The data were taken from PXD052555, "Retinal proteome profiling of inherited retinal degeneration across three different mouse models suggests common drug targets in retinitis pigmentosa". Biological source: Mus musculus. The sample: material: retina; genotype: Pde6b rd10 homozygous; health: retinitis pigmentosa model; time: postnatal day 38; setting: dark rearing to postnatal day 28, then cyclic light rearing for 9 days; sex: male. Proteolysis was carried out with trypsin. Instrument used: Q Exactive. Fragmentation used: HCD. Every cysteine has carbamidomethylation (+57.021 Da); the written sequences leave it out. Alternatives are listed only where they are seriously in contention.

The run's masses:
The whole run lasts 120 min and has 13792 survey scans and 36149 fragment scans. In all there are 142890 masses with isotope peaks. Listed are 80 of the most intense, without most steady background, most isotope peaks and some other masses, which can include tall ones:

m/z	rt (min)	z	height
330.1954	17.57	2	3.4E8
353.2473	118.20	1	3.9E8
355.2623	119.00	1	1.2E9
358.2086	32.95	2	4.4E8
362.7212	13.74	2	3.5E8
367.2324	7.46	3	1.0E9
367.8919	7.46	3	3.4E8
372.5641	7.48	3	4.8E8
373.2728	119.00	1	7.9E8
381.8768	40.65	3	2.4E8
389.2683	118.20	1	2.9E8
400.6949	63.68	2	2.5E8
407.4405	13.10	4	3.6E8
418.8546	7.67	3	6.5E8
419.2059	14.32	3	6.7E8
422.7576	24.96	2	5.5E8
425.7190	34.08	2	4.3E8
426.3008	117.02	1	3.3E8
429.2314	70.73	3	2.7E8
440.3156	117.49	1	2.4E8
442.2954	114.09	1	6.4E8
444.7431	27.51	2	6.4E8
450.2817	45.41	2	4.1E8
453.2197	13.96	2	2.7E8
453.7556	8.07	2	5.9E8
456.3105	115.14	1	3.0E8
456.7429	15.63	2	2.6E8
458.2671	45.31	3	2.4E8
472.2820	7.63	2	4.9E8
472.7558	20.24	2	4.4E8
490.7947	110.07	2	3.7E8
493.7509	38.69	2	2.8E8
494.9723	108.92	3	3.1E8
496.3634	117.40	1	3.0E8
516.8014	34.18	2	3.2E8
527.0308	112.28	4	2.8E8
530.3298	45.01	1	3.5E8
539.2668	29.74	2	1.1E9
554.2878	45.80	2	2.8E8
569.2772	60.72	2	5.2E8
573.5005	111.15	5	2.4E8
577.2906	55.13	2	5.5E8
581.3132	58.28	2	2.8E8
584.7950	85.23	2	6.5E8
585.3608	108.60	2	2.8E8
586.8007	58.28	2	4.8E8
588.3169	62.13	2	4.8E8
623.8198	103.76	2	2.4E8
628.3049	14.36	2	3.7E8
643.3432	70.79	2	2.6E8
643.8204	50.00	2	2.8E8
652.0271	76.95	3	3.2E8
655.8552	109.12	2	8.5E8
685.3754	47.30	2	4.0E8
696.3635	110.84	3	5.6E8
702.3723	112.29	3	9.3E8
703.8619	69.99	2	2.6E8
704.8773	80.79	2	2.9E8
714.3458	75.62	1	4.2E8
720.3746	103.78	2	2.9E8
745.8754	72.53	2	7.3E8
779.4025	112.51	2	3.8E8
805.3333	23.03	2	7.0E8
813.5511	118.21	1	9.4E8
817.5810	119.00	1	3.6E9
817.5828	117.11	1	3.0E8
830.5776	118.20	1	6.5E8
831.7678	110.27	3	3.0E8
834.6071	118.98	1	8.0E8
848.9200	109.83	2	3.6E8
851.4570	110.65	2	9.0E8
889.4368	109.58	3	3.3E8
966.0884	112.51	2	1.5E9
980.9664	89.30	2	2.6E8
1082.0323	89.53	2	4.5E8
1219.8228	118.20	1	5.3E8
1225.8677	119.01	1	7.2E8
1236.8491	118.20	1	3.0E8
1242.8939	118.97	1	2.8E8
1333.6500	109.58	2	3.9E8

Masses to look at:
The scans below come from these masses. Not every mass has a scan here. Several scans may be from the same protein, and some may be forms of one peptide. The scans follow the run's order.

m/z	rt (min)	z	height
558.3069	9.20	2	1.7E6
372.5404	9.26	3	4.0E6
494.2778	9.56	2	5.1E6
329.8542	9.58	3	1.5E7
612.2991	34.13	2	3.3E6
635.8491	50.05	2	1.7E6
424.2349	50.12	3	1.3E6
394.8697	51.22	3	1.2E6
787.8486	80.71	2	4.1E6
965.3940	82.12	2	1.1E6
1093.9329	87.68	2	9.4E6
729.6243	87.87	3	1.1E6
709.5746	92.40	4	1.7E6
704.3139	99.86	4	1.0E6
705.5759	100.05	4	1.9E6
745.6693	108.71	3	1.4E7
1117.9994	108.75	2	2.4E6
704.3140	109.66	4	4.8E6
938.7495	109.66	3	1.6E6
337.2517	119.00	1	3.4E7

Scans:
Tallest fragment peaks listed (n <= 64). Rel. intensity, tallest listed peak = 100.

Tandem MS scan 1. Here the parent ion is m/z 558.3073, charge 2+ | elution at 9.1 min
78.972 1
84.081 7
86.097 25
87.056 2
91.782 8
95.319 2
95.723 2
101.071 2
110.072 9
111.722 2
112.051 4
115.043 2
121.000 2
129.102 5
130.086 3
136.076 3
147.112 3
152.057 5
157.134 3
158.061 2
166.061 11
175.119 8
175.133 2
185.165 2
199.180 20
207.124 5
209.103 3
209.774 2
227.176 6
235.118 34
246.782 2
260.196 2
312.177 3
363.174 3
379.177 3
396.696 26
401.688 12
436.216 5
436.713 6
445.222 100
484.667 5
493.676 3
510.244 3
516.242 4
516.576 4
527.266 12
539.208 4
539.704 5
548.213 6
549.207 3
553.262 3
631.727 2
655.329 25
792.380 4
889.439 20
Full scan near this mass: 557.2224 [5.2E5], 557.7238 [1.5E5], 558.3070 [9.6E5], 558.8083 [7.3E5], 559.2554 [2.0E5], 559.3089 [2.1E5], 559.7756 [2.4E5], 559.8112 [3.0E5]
Potential peptides:
* LIPHQAGSHR 99%
Protein: a variant or close relative of Gamma-crystallin C (Crygc, Q61597)
Interpreted peaks:
86.097 → Imm-L/I
101.071 → Imm-Q
110.072 → Imm-H
175.119 → y1
199.180 → a2
207.124 → internal PH-CO
227.176 → b2
235.118 → internal PH
312.177 → y2
363.174 → internal PHQ
396.696 → y7²⁺
436.216 → y8-H2O²⁺
436.713 → y8-NH3²⁺
445.222 → y8²⁺
510.244 → y5-NH3
527.266 → y5
655.329 → y6
792.380 → y7
889.439 → y8

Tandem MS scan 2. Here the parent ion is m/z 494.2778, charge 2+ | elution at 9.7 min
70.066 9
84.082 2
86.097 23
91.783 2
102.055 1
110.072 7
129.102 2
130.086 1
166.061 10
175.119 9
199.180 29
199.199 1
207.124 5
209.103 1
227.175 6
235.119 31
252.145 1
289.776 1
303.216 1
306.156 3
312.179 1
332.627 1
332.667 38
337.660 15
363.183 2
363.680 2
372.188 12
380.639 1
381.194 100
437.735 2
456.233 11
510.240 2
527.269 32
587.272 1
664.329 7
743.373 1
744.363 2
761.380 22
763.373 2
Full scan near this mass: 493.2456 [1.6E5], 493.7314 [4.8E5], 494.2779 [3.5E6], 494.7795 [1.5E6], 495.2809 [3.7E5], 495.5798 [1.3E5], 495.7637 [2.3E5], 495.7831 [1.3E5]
Potential peptides:
* LIPHAGSHR 99%
Protein: Gamma-crystallin C (Crygc, Q61597) (or a close relative)
Interpreted peaks:
70.066 → Imm-P
86.097 → Imm-L/I
110.072 → Imm-H
175.119 → y1
199.180 → a2
207.124 → internal PH-CO
209.103 → internal HA
227.175 → b2
235.119 → internal PH
306.156 → internal PHA
312.179 → y2
332.667 → y6²⁺
372.188 → y7-H2O²⁺
381.194 → y7²⁺
437.735 → y8²⁺
456.233 → y4
510.240 → y5-NH3
527.269 → y5
587.272 → internal PHAGSH
664.329 → y6
743.373 → y7-H2O
761.380 → y7

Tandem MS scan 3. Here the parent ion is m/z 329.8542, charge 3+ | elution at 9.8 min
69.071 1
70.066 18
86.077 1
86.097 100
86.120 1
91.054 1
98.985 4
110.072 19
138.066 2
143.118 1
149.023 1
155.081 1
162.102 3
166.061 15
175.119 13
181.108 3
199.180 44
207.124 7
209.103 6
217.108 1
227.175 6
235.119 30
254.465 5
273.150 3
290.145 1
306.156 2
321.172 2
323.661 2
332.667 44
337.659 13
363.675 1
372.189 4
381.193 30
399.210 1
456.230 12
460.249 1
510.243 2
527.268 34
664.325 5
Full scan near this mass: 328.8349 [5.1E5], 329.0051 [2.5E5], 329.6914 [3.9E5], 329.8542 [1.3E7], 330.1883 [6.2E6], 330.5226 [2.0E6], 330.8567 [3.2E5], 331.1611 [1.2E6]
The same neutral mass as scan 2, in a different charge state and at about the same time. Recurring here: scan 2's b2, y1, y4, y5, y6, y6²⁺ and y7²⁺.
Potential peptides:
* LIPHAGSHR 99%
Protein: Gamma-crystallin C (Crygc, Q61597) (or a close relative)
Interpreted peaks:
70.066 → Imm-P
86.097 → Imm-L/I
110.072 → Imm-H
175.119 → y1
181.108 → internal HA-CO
199.180 → a2
207.124 → internal PH-CO
209.103 → internal HA
227.175 → b2
235.119 → internal PH
254.465 → y7³⁺
306.156 → internal PHA
323.661 → y6-H2O²⁺
332.667 → y6²⁺
372.189 → y7-H2O²⁺
381.193 → y7²⁺
399.210 → y3
456.230 → y4
510.243 → y5-NH3
527.268 → y5
664.325 → y6

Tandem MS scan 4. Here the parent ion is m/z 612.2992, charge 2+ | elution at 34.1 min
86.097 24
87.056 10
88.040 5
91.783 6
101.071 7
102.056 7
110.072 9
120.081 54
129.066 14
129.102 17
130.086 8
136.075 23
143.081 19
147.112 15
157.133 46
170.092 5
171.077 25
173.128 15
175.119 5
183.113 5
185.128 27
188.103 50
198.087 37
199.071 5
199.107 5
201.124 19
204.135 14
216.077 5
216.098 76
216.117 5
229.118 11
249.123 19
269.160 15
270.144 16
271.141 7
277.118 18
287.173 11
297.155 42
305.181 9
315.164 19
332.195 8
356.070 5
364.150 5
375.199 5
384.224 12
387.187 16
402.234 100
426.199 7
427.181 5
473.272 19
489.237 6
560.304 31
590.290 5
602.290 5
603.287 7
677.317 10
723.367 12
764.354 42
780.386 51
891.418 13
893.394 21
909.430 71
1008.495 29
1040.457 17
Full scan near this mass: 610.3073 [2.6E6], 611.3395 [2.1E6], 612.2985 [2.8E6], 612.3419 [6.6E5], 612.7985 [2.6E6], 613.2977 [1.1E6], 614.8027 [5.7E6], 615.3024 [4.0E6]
Potential peptides:
* NTVEGYSAPTGK 99%
Protein: 5,6-dihydroxyindole-2-carboxylic acid oxidase (Tyrp1, P07147)
Interpreted peaks:
87.056 → a1
102.056 → Imm-E
129.102 → y1-H2O
130.086 → y1-NH3
136.075 → Imm-Y
147.112 → y1
173.128 → internal TV-CO
183.113 → internal TV-H2O
188.103 → a2
198.087 → b2-H2O
199.071 → b2-NH3
199.107 → internal PT
201.124 → internal TV
204.135 → y2
216.098 → b2
229.118 → internal VE
270.144 → internal APT
287.173 → a3
297.155 → b3-H2O
305.181 → y3
315.164 → b3
384.224 → y4-H2O
387.187 → internal TVEG
402.234 → y4
426.199 → b4-H2O
427.181 → b4-NH3
473.272 → y5
560.304 → y6
603.287 → precursor-H2O²⁺
723.367 → y7
780.386 → y8
891.418 → y9-H2O
909.430 → y9
1008.495 → y10

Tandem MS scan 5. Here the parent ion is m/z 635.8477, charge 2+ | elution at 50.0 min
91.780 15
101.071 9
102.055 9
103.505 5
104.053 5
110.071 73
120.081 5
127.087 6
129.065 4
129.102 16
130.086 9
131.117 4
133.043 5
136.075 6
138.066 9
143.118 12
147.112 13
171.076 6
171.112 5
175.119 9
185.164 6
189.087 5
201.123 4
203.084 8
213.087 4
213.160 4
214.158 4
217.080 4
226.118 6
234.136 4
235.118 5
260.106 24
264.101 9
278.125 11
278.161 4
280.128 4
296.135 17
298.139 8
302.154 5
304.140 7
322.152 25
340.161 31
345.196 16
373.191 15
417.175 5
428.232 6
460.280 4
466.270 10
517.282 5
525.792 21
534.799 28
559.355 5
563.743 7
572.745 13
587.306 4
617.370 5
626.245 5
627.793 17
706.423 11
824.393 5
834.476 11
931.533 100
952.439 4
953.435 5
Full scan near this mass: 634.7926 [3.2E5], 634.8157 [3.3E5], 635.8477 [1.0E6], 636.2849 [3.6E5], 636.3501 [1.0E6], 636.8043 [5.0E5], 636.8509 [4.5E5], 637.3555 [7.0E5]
Potential peptides:
* TTHPQFVIATR 99%
Protein: 5,6-dihydroxyindole-2-carboxylic acid oxidase (Tyrp1, P07147)
Interpreted peaks:
101.071 → Imm-Q
110.071 → Imm-H
120.081 → Imm-F
175.119 → y1
185.164 → internal VI-CO
213.160 → internal VI
226.118 → internal PQ
235.118 → internal HP
322.152 → b3-H2O
340.161 → b3
466.270 → y8²⁺
525.792 → y9-H2O²⁺
534.799 → y9²⁺
559.355 → y5
706.423 → y6
834.476 → y7
931.533 → y8

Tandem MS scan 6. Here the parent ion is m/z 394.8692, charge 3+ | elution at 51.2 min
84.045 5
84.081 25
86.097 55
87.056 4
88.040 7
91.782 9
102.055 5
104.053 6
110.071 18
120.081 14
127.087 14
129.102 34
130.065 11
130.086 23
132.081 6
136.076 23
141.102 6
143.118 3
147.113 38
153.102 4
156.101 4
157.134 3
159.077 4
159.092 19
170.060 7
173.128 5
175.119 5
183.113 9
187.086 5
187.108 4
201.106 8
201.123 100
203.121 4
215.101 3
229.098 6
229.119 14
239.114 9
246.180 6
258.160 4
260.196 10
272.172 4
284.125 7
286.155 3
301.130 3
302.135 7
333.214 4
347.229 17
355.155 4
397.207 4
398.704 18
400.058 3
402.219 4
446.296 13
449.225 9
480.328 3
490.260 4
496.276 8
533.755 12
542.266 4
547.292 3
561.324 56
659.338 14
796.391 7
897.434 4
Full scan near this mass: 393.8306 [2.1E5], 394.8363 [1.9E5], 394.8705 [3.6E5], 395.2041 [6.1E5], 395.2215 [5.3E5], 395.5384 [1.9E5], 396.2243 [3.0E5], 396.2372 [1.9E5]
Potential peptides:
* VWTHYYSVK 99%
Protein: 5,6-dihydroxyindole-2-carboxylic acid oxidase (Tyrp1, P07147)
Interpreted peaks:
84.081 → Imm-K-NH3
110.071 → Imm-H
129.102 → y1-H2O
130.086 → y1-NH3
136.076 → Imm-Y
147.113 → y1
159.092 → Imm-W
246.180 → y2
258.160 → a2
286.155 → b2
333.214 → y3
398.704 → y6²⁺
449.225 → y7²⁺
496.276 → y4
533.755 → y8-NH3²⁺
542.266 → y8²⁺
659.338 → y5
796.391 → y6
897.434 → y7

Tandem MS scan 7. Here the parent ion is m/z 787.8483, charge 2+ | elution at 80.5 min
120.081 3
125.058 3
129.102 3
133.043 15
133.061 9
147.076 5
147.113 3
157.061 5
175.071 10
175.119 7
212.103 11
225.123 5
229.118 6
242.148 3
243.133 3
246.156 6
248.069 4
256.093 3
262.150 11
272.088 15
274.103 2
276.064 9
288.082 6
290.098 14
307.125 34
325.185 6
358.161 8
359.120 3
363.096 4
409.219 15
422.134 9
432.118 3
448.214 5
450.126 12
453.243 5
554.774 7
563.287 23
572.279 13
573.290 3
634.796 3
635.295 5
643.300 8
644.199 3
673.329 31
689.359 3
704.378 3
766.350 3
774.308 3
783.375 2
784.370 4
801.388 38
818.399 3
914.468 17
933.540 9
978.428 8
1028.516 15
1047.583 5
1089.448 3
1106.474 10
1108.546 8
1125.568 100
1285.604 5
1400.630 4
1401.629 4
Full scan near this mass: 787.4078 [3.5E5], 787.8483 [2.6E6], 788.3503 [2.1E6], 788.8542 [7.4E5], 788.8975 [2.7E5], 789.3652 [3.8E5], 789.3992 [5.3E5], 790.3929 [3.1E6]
Potential peptides:
* SSDCPNLQTYFSR 99%
Protein: Gamma-crystallin C (Crygc, Q61597) (or a close relative)
Interpreted peaks:
120.081 → Imm-F
133.043 → Imm-C(cam)
147.076 → a2
157.061 → b2-H2O
175.071 → b2
175.119 → y1
212.103 → internal PN
242.148 → internal LQ
248.069 → internal DC-CO
262.150 → y2
272.088 → b3-H2O
276.064 → internal DC
290.098 → b3
325.185 → internal PNL
363.096 → internal SDC
409.219 → y3
422.134 → a4
432.118 → b4-H2O
450.126 → b4
453.243 → internal PNLQ
554.774 → y9-NH3²⁺
563.287 → y9²⁺
572.279 → y4
634.796 → y10-NH3²⁺
635.295 → y10-NH3²⁺ iso1
643.300 → y10²⁺
644.199 → b6-NH3
673.329 → y5
774.308 → b7
783.375 → y6-H2O
784.370 → y6-NH3
801.388 → y6
914.468 → y7
1028.516 → y8
1108.546 → y9-NH3
1125.568 → y9
1285.604 → y10
1400.630 → y11
1401.629 → y11 iso1

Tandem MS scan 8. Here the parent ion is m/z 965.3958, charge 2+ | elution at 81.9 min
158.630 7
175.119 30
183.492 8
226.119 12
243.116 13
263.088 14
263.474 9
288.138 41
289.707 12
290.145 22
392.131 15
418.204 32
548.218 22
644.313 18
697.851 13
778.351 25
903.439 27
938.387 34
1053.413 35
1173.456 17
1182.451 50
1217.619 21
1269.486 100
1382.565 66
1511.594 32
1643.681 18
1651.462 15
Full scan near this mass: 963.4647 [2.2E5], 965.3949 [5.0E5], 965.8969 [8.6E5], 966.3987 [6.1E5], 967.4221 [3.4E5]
Potential peptides:
* GVMMELSEDCSCIQDR 99%
Protein: Gamma-crystallin C (Crygc, Q61597)
Interpreted peaks:
175.119 → y1
263.088 → internal MM
288.138 → b3
290.145 → y2
392.131 → internal MME
418.204 → y3
548.218 → b5
778.351 → y6
938.387 → y7
1053.413 → y8
1182.451 → y9
1269.486 → y10
1382.565 → y11
1511.594 → y12

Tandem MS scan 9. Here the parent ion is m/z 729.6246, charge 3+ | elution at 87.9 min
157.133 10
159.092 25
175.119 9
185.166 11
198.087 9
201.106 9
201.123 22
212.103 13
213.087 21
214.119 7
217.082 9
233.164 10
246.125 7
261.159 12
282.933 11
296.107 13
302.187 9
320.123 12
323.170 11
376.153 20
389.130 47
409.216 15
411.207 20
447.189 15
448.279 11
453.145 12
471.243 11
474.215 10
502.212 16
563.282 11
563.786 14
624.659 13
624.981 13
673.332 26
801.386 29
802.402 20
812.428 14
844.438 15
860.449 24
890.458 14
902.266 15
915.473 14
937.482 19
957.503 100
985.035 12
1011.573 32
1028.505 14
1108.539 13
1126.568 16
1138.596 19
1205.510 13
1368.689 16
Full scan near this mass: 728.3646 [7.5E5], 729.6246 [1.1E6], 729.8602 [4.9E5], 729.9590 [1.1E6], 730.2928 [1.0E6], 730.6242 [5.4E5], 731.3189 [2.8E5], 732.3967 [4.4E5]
Relative to scan 7, this peptide measures about 612.17 Da heavier. The peaks in common include scan 7's y1, y3, y5, y6, y8 and y9²⁺. Shifted by that mass: that scan's b3 to 902.266 (b7 here).
Potential peptides:
* CYECSSDCPNLQTYFSR 99%
Protein: Gamma-crystallin C (Crygc, Q61597) (or a close relative)
Interpreted peaks:
175.119 → y1
296.107 → a2
409.216 → y3
453.145 → b3
563.282 → y9²⁺
563.786 → y9²⁺ iso1
673.332 → y5
801.386 → y6
902.266 → b7
1028.505 → y8
1108.539 → y9-NH3

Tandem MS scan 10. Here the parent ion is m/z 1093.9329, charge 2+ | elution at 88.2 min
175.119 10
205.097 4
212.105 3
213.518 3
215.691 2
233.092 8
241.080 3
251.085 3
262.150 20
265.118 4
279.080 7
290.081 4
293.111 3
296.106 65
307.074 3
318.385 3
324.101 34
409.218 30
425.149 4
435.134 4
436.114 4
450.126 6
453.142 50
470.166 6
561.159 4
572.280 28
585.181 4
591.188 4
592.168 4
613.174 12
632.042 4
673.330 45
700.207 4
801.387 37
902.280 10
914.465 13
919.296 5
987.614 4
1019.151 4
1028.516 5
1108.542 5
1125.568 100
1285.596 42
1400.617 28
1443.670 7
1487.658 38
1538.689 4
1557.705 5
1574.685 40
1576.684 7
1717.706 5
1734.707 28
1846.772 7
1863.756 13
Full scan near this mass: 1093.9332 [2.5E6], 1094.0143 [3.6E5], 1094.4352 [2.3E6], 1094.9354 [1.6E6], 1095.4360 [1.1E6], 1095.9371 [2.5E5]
Same neutral mass as scan 9, in a different charge state and at about the same time. Recurring here: that scan's b3, y1, y3, y5, y6 and y8.
Potential peptides:
* CYECSSDCPNLQTYFSR 99%
Protein: Gamma-crystallin C (Crygc, Q61597) (or a close relative)
Interpreted peaks:
175.119 → y1
212.105 → internal PN
262.150 → y2
265.118 → internal TY
290.081 → internal EC
293.111 → internal YE
296.106 → a2
324.101 → b2
409.218 → y3
425.149 → a3
435.134 → b3-H2O
450.126 → internal CSSD
453.142 → b3
572.280 → y4
585.181 → a4
613.174 → b4
673.330 → y5
700.207 → b5
801.387 → y6
914.465 → y7
1028.516 → y8
1108.542 → y9-NH3
1125.568 → y9
1285.596 → y10
1400.617 → y11
1487.658 → y12
1574.685 → y13
1717.706 → y14-NH3
1734.707 → y14
1863.756 → y15

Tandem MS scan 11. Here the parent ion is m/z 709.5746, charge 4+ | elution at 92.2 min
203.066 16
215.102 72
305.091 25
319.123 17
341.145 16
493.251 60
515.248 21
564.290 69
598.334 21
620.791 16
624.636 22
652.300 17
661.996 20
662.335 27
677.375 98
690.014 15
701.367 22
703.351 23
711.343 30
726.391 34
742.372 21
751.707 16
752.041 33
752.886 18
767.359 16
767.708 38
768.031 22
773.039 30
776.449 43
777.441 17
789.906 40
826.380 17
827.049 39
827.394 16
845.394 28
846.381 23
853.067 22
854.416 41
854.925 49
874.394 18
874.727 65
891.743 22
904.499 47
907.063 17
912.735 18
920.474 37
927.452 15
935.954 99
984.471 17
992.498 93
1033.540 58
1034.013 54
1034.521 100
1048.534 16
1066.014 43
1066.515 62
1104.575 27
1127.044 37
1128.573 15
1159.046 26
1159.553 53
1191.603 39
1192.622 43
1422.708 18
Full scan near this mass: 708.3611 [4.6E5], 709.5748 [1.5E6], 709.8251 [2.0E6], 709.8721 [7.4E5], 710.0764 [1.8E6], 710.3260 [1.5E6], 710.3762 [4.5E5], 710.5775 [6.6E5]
Potential peptides:
* VDSGCWM[+15.9949]LYERPNYQGHQYFLR 99%
Protein: Gamma-crystallin C (Crygc, Q61597) (or a close relative)
Interpreted peaks:
215.102 → b2
305.091 → internal SGC
341.145 → b4-H2O
598.334 → y4
661.996 → y15³⁺
662.335 → y15³⁺ iso1
726.391 → y5
773.039 → y17³⁺
789.906 → y12²⁺
826.380 → y18³⁺
845.394 → y19³⁺
854.416 → y13²⁺
854.925 → y13²⁺ iso1
874.394 → y20³⁺
912.735 → y21³⁺
920.474 → y7
927.452 → y14-NH3²⁺
935.954 → y14²⁺
992.498 → y15²⁺
1034.013 → y16-CH4SO²⁺
1034.521 → y16-CH4SO²⁺ iso1
1048.534 → y8
1066.014 → y16²⁺
1066.515 → y16²⁺ iso1
1159.046 → y17²⁺
1159.553 → y17²⁺ iso1
1422.708 → y11
Further peaks fit a co-eluting peptide: GAVSAEQVIAGFNR, charge 2, m/z 709.87; its peaks: y4 493.251, b6 515.248, y5 564.290, y6 677.375, b8 742.372, y8 904.499, y9 1033.540, y10 1104.575, y11 1191.603

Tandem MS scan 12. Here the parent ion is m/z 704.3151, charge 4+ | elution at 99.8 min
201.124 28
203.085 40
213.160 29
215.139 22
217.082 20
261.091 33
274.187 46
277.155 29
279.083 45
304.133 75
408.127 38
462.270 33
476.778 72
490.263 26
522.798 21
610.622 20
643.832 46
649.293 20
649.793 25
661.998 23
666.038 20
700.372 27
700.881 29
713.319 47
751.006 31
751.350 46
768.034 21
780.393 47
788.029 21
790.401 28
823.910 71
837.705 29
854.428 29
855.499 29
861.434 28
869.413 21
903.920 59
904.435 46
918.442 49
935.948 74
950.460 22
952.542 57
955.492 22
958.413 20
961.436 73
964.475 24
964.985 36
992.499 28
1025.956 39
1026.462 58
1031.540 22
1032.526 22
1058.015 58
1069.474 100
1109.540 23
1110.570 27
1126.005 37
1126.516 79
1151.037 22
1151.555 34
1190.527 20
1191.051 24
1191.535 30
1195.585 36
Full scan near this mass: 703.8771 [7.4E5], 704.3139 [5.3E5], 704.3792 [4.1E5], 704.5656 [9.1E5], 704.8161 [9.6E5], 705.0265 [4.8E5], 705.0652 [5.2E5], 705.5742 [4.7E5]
Potential peptides:
* GVM[+15.9949]MELSEDCSCIQDRFHLSEVR 90%
* GVMM[+15.9949]ELSEDCSCIQDRFHLSEVR 5%
Positional isomers that this scan does not fully resolve.
Protein: Gamma-crystallin C (Crygc, Q61597)
Interpreted peaks (top candidate):
274.187 → y2
304.133 → b3
408.127 → internal M[+15.9949]ME
490.263 → y4
643.832 → y10²⁺
700.372 → y11²⁺
713.319 → y17³⁺
751.006 → y18³⁺
780.393 → y12²⁺
823.910 → y13²⁺
837.705 → y20³⁺
903.920 → y14²⁺
961.436 → y15²⁺
1025.956 → y16²⁺
1026.462 → y16²⁺ iso1
1069.474 → y17²⁺
1126.005 → y18²⁺
1126.516 → y18²⁺ iso1
1190.527 → y19²⁺

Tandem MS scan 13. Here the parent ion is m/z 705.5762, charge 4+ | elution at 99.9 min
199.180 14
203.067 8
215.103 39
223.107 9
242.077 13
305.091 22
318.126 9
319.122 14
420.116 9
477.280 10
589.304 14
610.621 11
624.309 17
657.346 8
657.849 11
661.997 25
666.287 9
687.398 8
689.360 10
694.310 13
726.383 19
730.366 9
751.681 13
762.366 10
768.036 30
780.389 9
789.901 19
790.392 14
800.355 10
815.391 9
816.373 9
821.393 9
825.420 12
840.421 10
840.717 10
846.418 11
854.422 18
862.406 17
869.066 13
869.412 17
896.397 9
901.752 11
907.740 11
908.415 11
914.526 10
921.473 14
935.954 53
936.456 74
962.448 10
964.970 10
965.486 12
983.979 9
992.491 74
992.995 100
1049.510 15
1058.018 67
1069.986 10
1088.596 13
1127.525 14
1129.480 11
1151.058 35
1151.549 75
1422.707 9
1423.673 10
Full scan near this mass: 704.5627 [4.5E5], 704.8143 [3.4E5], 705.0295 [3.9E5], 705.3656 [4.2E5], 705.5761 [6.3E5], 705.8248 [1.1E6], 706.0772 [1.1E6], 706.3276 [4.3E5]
Relative to scan 11, the neutral mass is about 15.99 Da lighter. Shared peaks include that scan's b2, y5, y11, y12²⁺, y13²⁺, y14²⁺, y15²⁺ and y15³⁺. Shifted by that mass, divided by the ion's charge: that scan's y16²⁺ to 1058.018, y17²⁺ to 1151.058, y20³⁺ to 869.066.
Potential peptides:
* VDSGCWMLYERPNYQGHQYFLR 90%
Protein: Gamma-crystallin C (Crygc, Q61597) (or a close relative)
Interpreted peaks:
215.103 → b2
305.091 → internal SGC
420.116 → internal DSGC
624.309 → y14³⁺
661.997 → y15³⁺
726.383 → y5
789.901 → y12²⁺
846.418 → y6-NH3
854.422 → y13²⁺
869.066 → y20³⁺
935.954 → y14²⁺
936.456 → y14²⁺ iso1
983.979 → y15-NH3²⁺
992.491 → y15²⁺
992.995 → y15²⁺ iso1
1049.510 → y16-NH3²⁺
1058.018 → y16²⁺
1151.058 → y17²⁺
1422.707 → y11

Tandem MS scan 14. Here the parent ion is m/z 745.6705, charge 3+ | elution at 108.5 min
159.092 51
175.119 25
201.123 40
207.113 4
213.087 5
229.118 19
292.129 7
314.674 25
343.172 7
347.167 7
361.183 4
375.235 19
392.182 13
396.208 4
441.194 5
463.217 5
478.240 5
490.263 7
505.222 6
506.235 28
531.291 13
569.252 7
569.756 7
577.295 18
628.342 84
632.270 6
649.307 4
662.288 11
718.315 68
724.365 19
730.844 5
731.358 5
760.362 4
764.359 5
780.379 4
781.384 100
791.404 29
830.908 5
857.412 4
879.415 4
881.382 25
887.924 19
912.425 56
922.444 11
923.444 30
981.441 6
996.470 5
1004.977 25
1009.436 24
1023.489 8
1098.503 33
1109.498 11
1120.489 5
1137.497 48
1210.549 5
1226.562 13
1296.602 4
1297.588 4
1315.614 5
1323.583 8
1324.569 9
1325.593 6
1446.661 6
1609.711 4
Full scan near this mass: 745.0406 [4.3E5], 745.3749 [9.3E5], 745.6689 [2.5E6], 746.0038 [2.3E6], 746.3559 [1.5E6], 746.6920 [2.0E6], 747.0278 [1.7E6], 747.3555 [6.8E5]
Potential peptides:
* RGEYPDYQQWMGFSDSIR 99%
Protein: Gamma-crystallin C (Crygc, Q61597) (or a close relative)
Interpreted peaks:
159.092 → Imm-W
175.119 → y1
201.123 → internal SI
213.087 → internal PD
292.129 → internal YQ
343.172 → b3
375.235 → y3
441.194 → b7²⁺
478.240 → a4
490.263 → y4
505.222 → b8²⁺
506.235 → b4
569.252 → b9²⁺
569.756 → b9²⁺ iso1
577.295 → y5
632.270 → internal PDYQQ
662.288 → b10²⁺
718.315 → b6
724.365 → y6
764.359 → y7-NH3
781.384 → y7
881.382 → b7
912.425 → y8
981.441 → a8
1009.436 → b8
1098.503 → y9
1109.498 → a9
1137.497 → b9
1226.562 → y10
1323.583 → b10

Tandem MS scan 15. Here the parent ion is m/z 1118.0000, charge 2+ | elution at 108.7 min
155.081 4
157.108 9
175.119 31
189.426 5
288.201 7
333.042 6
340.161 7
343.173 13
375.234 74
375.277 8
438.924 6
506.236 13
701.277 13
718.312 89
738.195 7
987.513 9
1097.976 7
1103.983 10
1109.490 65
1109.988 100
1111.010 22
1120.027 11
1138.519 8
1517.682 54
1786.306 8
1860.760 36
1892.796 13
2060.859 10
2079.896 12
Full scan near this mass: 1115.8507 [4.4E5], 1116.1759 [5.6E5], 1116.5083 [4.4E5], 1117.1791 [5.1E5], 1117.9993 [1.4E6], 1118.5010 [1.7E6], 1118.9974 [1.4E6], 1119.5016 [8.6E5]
The same neutral mass as scan 14, at another charge and at about the same time. The peaks in common include scan 14's b3, b4, b6, y1 and y3.
Potential peptides:
* RGEYPDYQQWMGFSDSIR 90%
Protein: Gamma-crystallin C (Crygc, Q61597) (or a close relative)
Interpreted peaks:
157.108 → y1-H2O
175.119 → y1
288.201 → y2
343.173 → b3
375.234 → y3
506.236 → b4
701.277 → b6-NH3
718.312 → b6
1109.490 → precursor-NH3²⁺
1109.988 → precursor-NH3²⁺ iso1
1517.682 → y12
1860.760 → b15
1892.796 → y15
2060.859 → b17

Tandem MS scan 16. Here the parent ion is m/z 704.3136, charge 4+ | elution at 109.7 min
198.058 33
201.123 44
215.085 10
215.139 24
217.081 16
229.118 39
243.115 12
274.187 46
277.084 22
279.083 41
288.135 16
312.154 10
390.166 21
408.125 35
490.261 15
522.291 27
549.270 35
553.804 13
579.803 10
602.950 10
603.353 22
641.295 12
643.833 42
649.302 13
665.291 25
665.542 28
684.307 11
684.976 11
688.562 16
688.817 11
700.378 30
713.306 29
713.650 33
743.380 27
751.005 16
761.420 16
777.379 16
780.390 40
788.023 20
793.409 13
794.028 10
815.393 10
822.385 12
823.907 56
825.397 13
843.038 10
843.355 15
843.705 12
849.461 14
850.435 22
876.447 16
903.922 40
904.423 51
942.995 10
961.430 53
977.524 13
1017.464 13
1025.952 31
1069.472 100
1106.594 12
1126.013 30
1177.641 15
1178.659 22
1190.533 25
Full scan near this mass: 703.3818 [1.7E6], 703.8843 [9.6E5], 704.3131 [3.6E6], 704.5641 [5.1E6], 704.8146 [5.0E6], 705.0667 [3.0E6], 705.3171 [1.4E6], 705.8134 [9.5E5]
The same precursor as scan 12, but 10 min later. A modification may sit on another residue here, which would move the fragments between the two sites. The peaks in common include scan 12's y13²⁺, y14²⁺, y15²⁺, y16²⁺, y17²⁺, y18²⁺, y18³⁺ and y19²⁺.
Potential peptides:
* GVMM[+15.9949]ELSEDCSCIQDRFHLSEVR 85%
* GVM[+15.9949]MELSEDCSCIQDRFHLSEVR 15%
Positional isomers that this scan does not fully resolve.
Protein: Gamma-crystallin C (Crygc, Q61597)
Interpreted peaks (top candidate):
201.123 → internal LS
217.081 → internal SE
229.118 → internal EV
274.187 → y2
277.084 → internal M[+15.9949]E
279.083 → internal MM[+15.9949]
288.135 → b3
390.166 → internal M[+15.9949]EL
408.125 → internal MM[+15.9949]E
490.261 → y4
522.291 → y8²⁺
579.803 → y9²⁺
602.950 → y14³⁺
603.353 → y5
641.295 → y15³⁺
643.833 → y10²⁺
665.291 → y21⁴⁺
665.542 → y21⁴⁺ iso1
684.307 → y16³⁺
700.378 → y11²⁺
751.005 → y18³⁺
780.390 → y12²⁺
794.028 → y19³⁺
815.393 → y13-NH3²⁺
823.907 → y13²⁺
843.038 → y20³⁺
903.922 → y14²⁺
904.423 → y14²⁺ iso1
961.430 → y15²⁺
1025.952 → y16²⁺
1069.472 → y17²⁺
1126.013 → y18²⁺
1190.533 → y19²⁺

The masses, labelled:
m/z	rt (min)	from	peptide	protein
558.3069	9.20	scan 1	LIPHQAGSHR	a variant or close relative of Crygc
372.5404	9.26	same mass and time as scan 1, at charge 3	LIPHQAGSHR	a variant or close relative of Crygc
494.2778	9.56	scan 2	LIPHAGSHR	Crygc (or a close relative)
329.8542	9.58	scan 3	LIPHAGSHR	Crygc (or a close relative)
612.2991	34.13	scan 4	NTVEGYSAPTGK	Tyrp1
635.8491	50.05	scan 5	TTHPQFVIATR	Tyrp1
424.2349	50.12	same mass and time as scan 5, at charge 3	TTHPQFVIATR	Tyrp1
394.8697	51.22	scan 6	VWTHYYSVK	Tyrp1
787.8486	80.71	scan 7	SSDCPNLQTYFSR	Crygc (or a close relative)
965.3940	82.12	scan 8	GVMMELSEDCSCIQDR	Crygc
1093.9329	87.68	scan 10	CYECSSDCPNLQTYFSR	Crygc (or a close relative)
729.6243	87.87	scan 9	CYECSSDCPNLQTYFSR	Crygc (or a close relative)
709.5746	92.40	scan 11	VDSGCWM[+15.9949]LYERPNYQGHQYFLR	Crygc (or a close relative)
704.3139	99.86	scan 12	GVM[+15.9949]MELSEDCSCIQDRFHLSEVR (site uncertain)	Crygc
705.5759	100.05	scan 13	VDSGCWMLYERPNYQGHQYFLR	Crygc (or a close relative)
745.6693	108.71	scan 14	RGEYPDYQQWMGFSDSIR	Crygc (or a close relative)
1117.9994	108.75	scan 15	RGEYPDYQQWMGFSDSIR	Crygc (or a close relative)
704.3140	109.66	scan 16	GVMM[+15.9949]ELSEDCSCIQDRFHLSEVR (site uncertain)	Crygc
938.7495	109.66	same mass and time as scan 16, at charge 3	GVMM[+15.9949]ELSEDCSCIQDRFHLSEVR (site uncertain)	Crygc
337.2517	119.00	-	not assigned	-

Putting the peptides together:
- Scans 1, 2, 3, 7, 8, 9, 10, 11, 12, 13, 14, 15 and 16: 8 peptides of Gamma-crystallin C (Crygc, Q61597) or of its close relatives.
- Scans 4, 5 and 6: 3 peptides of 5,6-dihydroxyindole-2-carboxylic acid oxidase (Tyrp1, P07147). These scans cover residues 154-164, 189-197 and 357-368 of its 537 residues.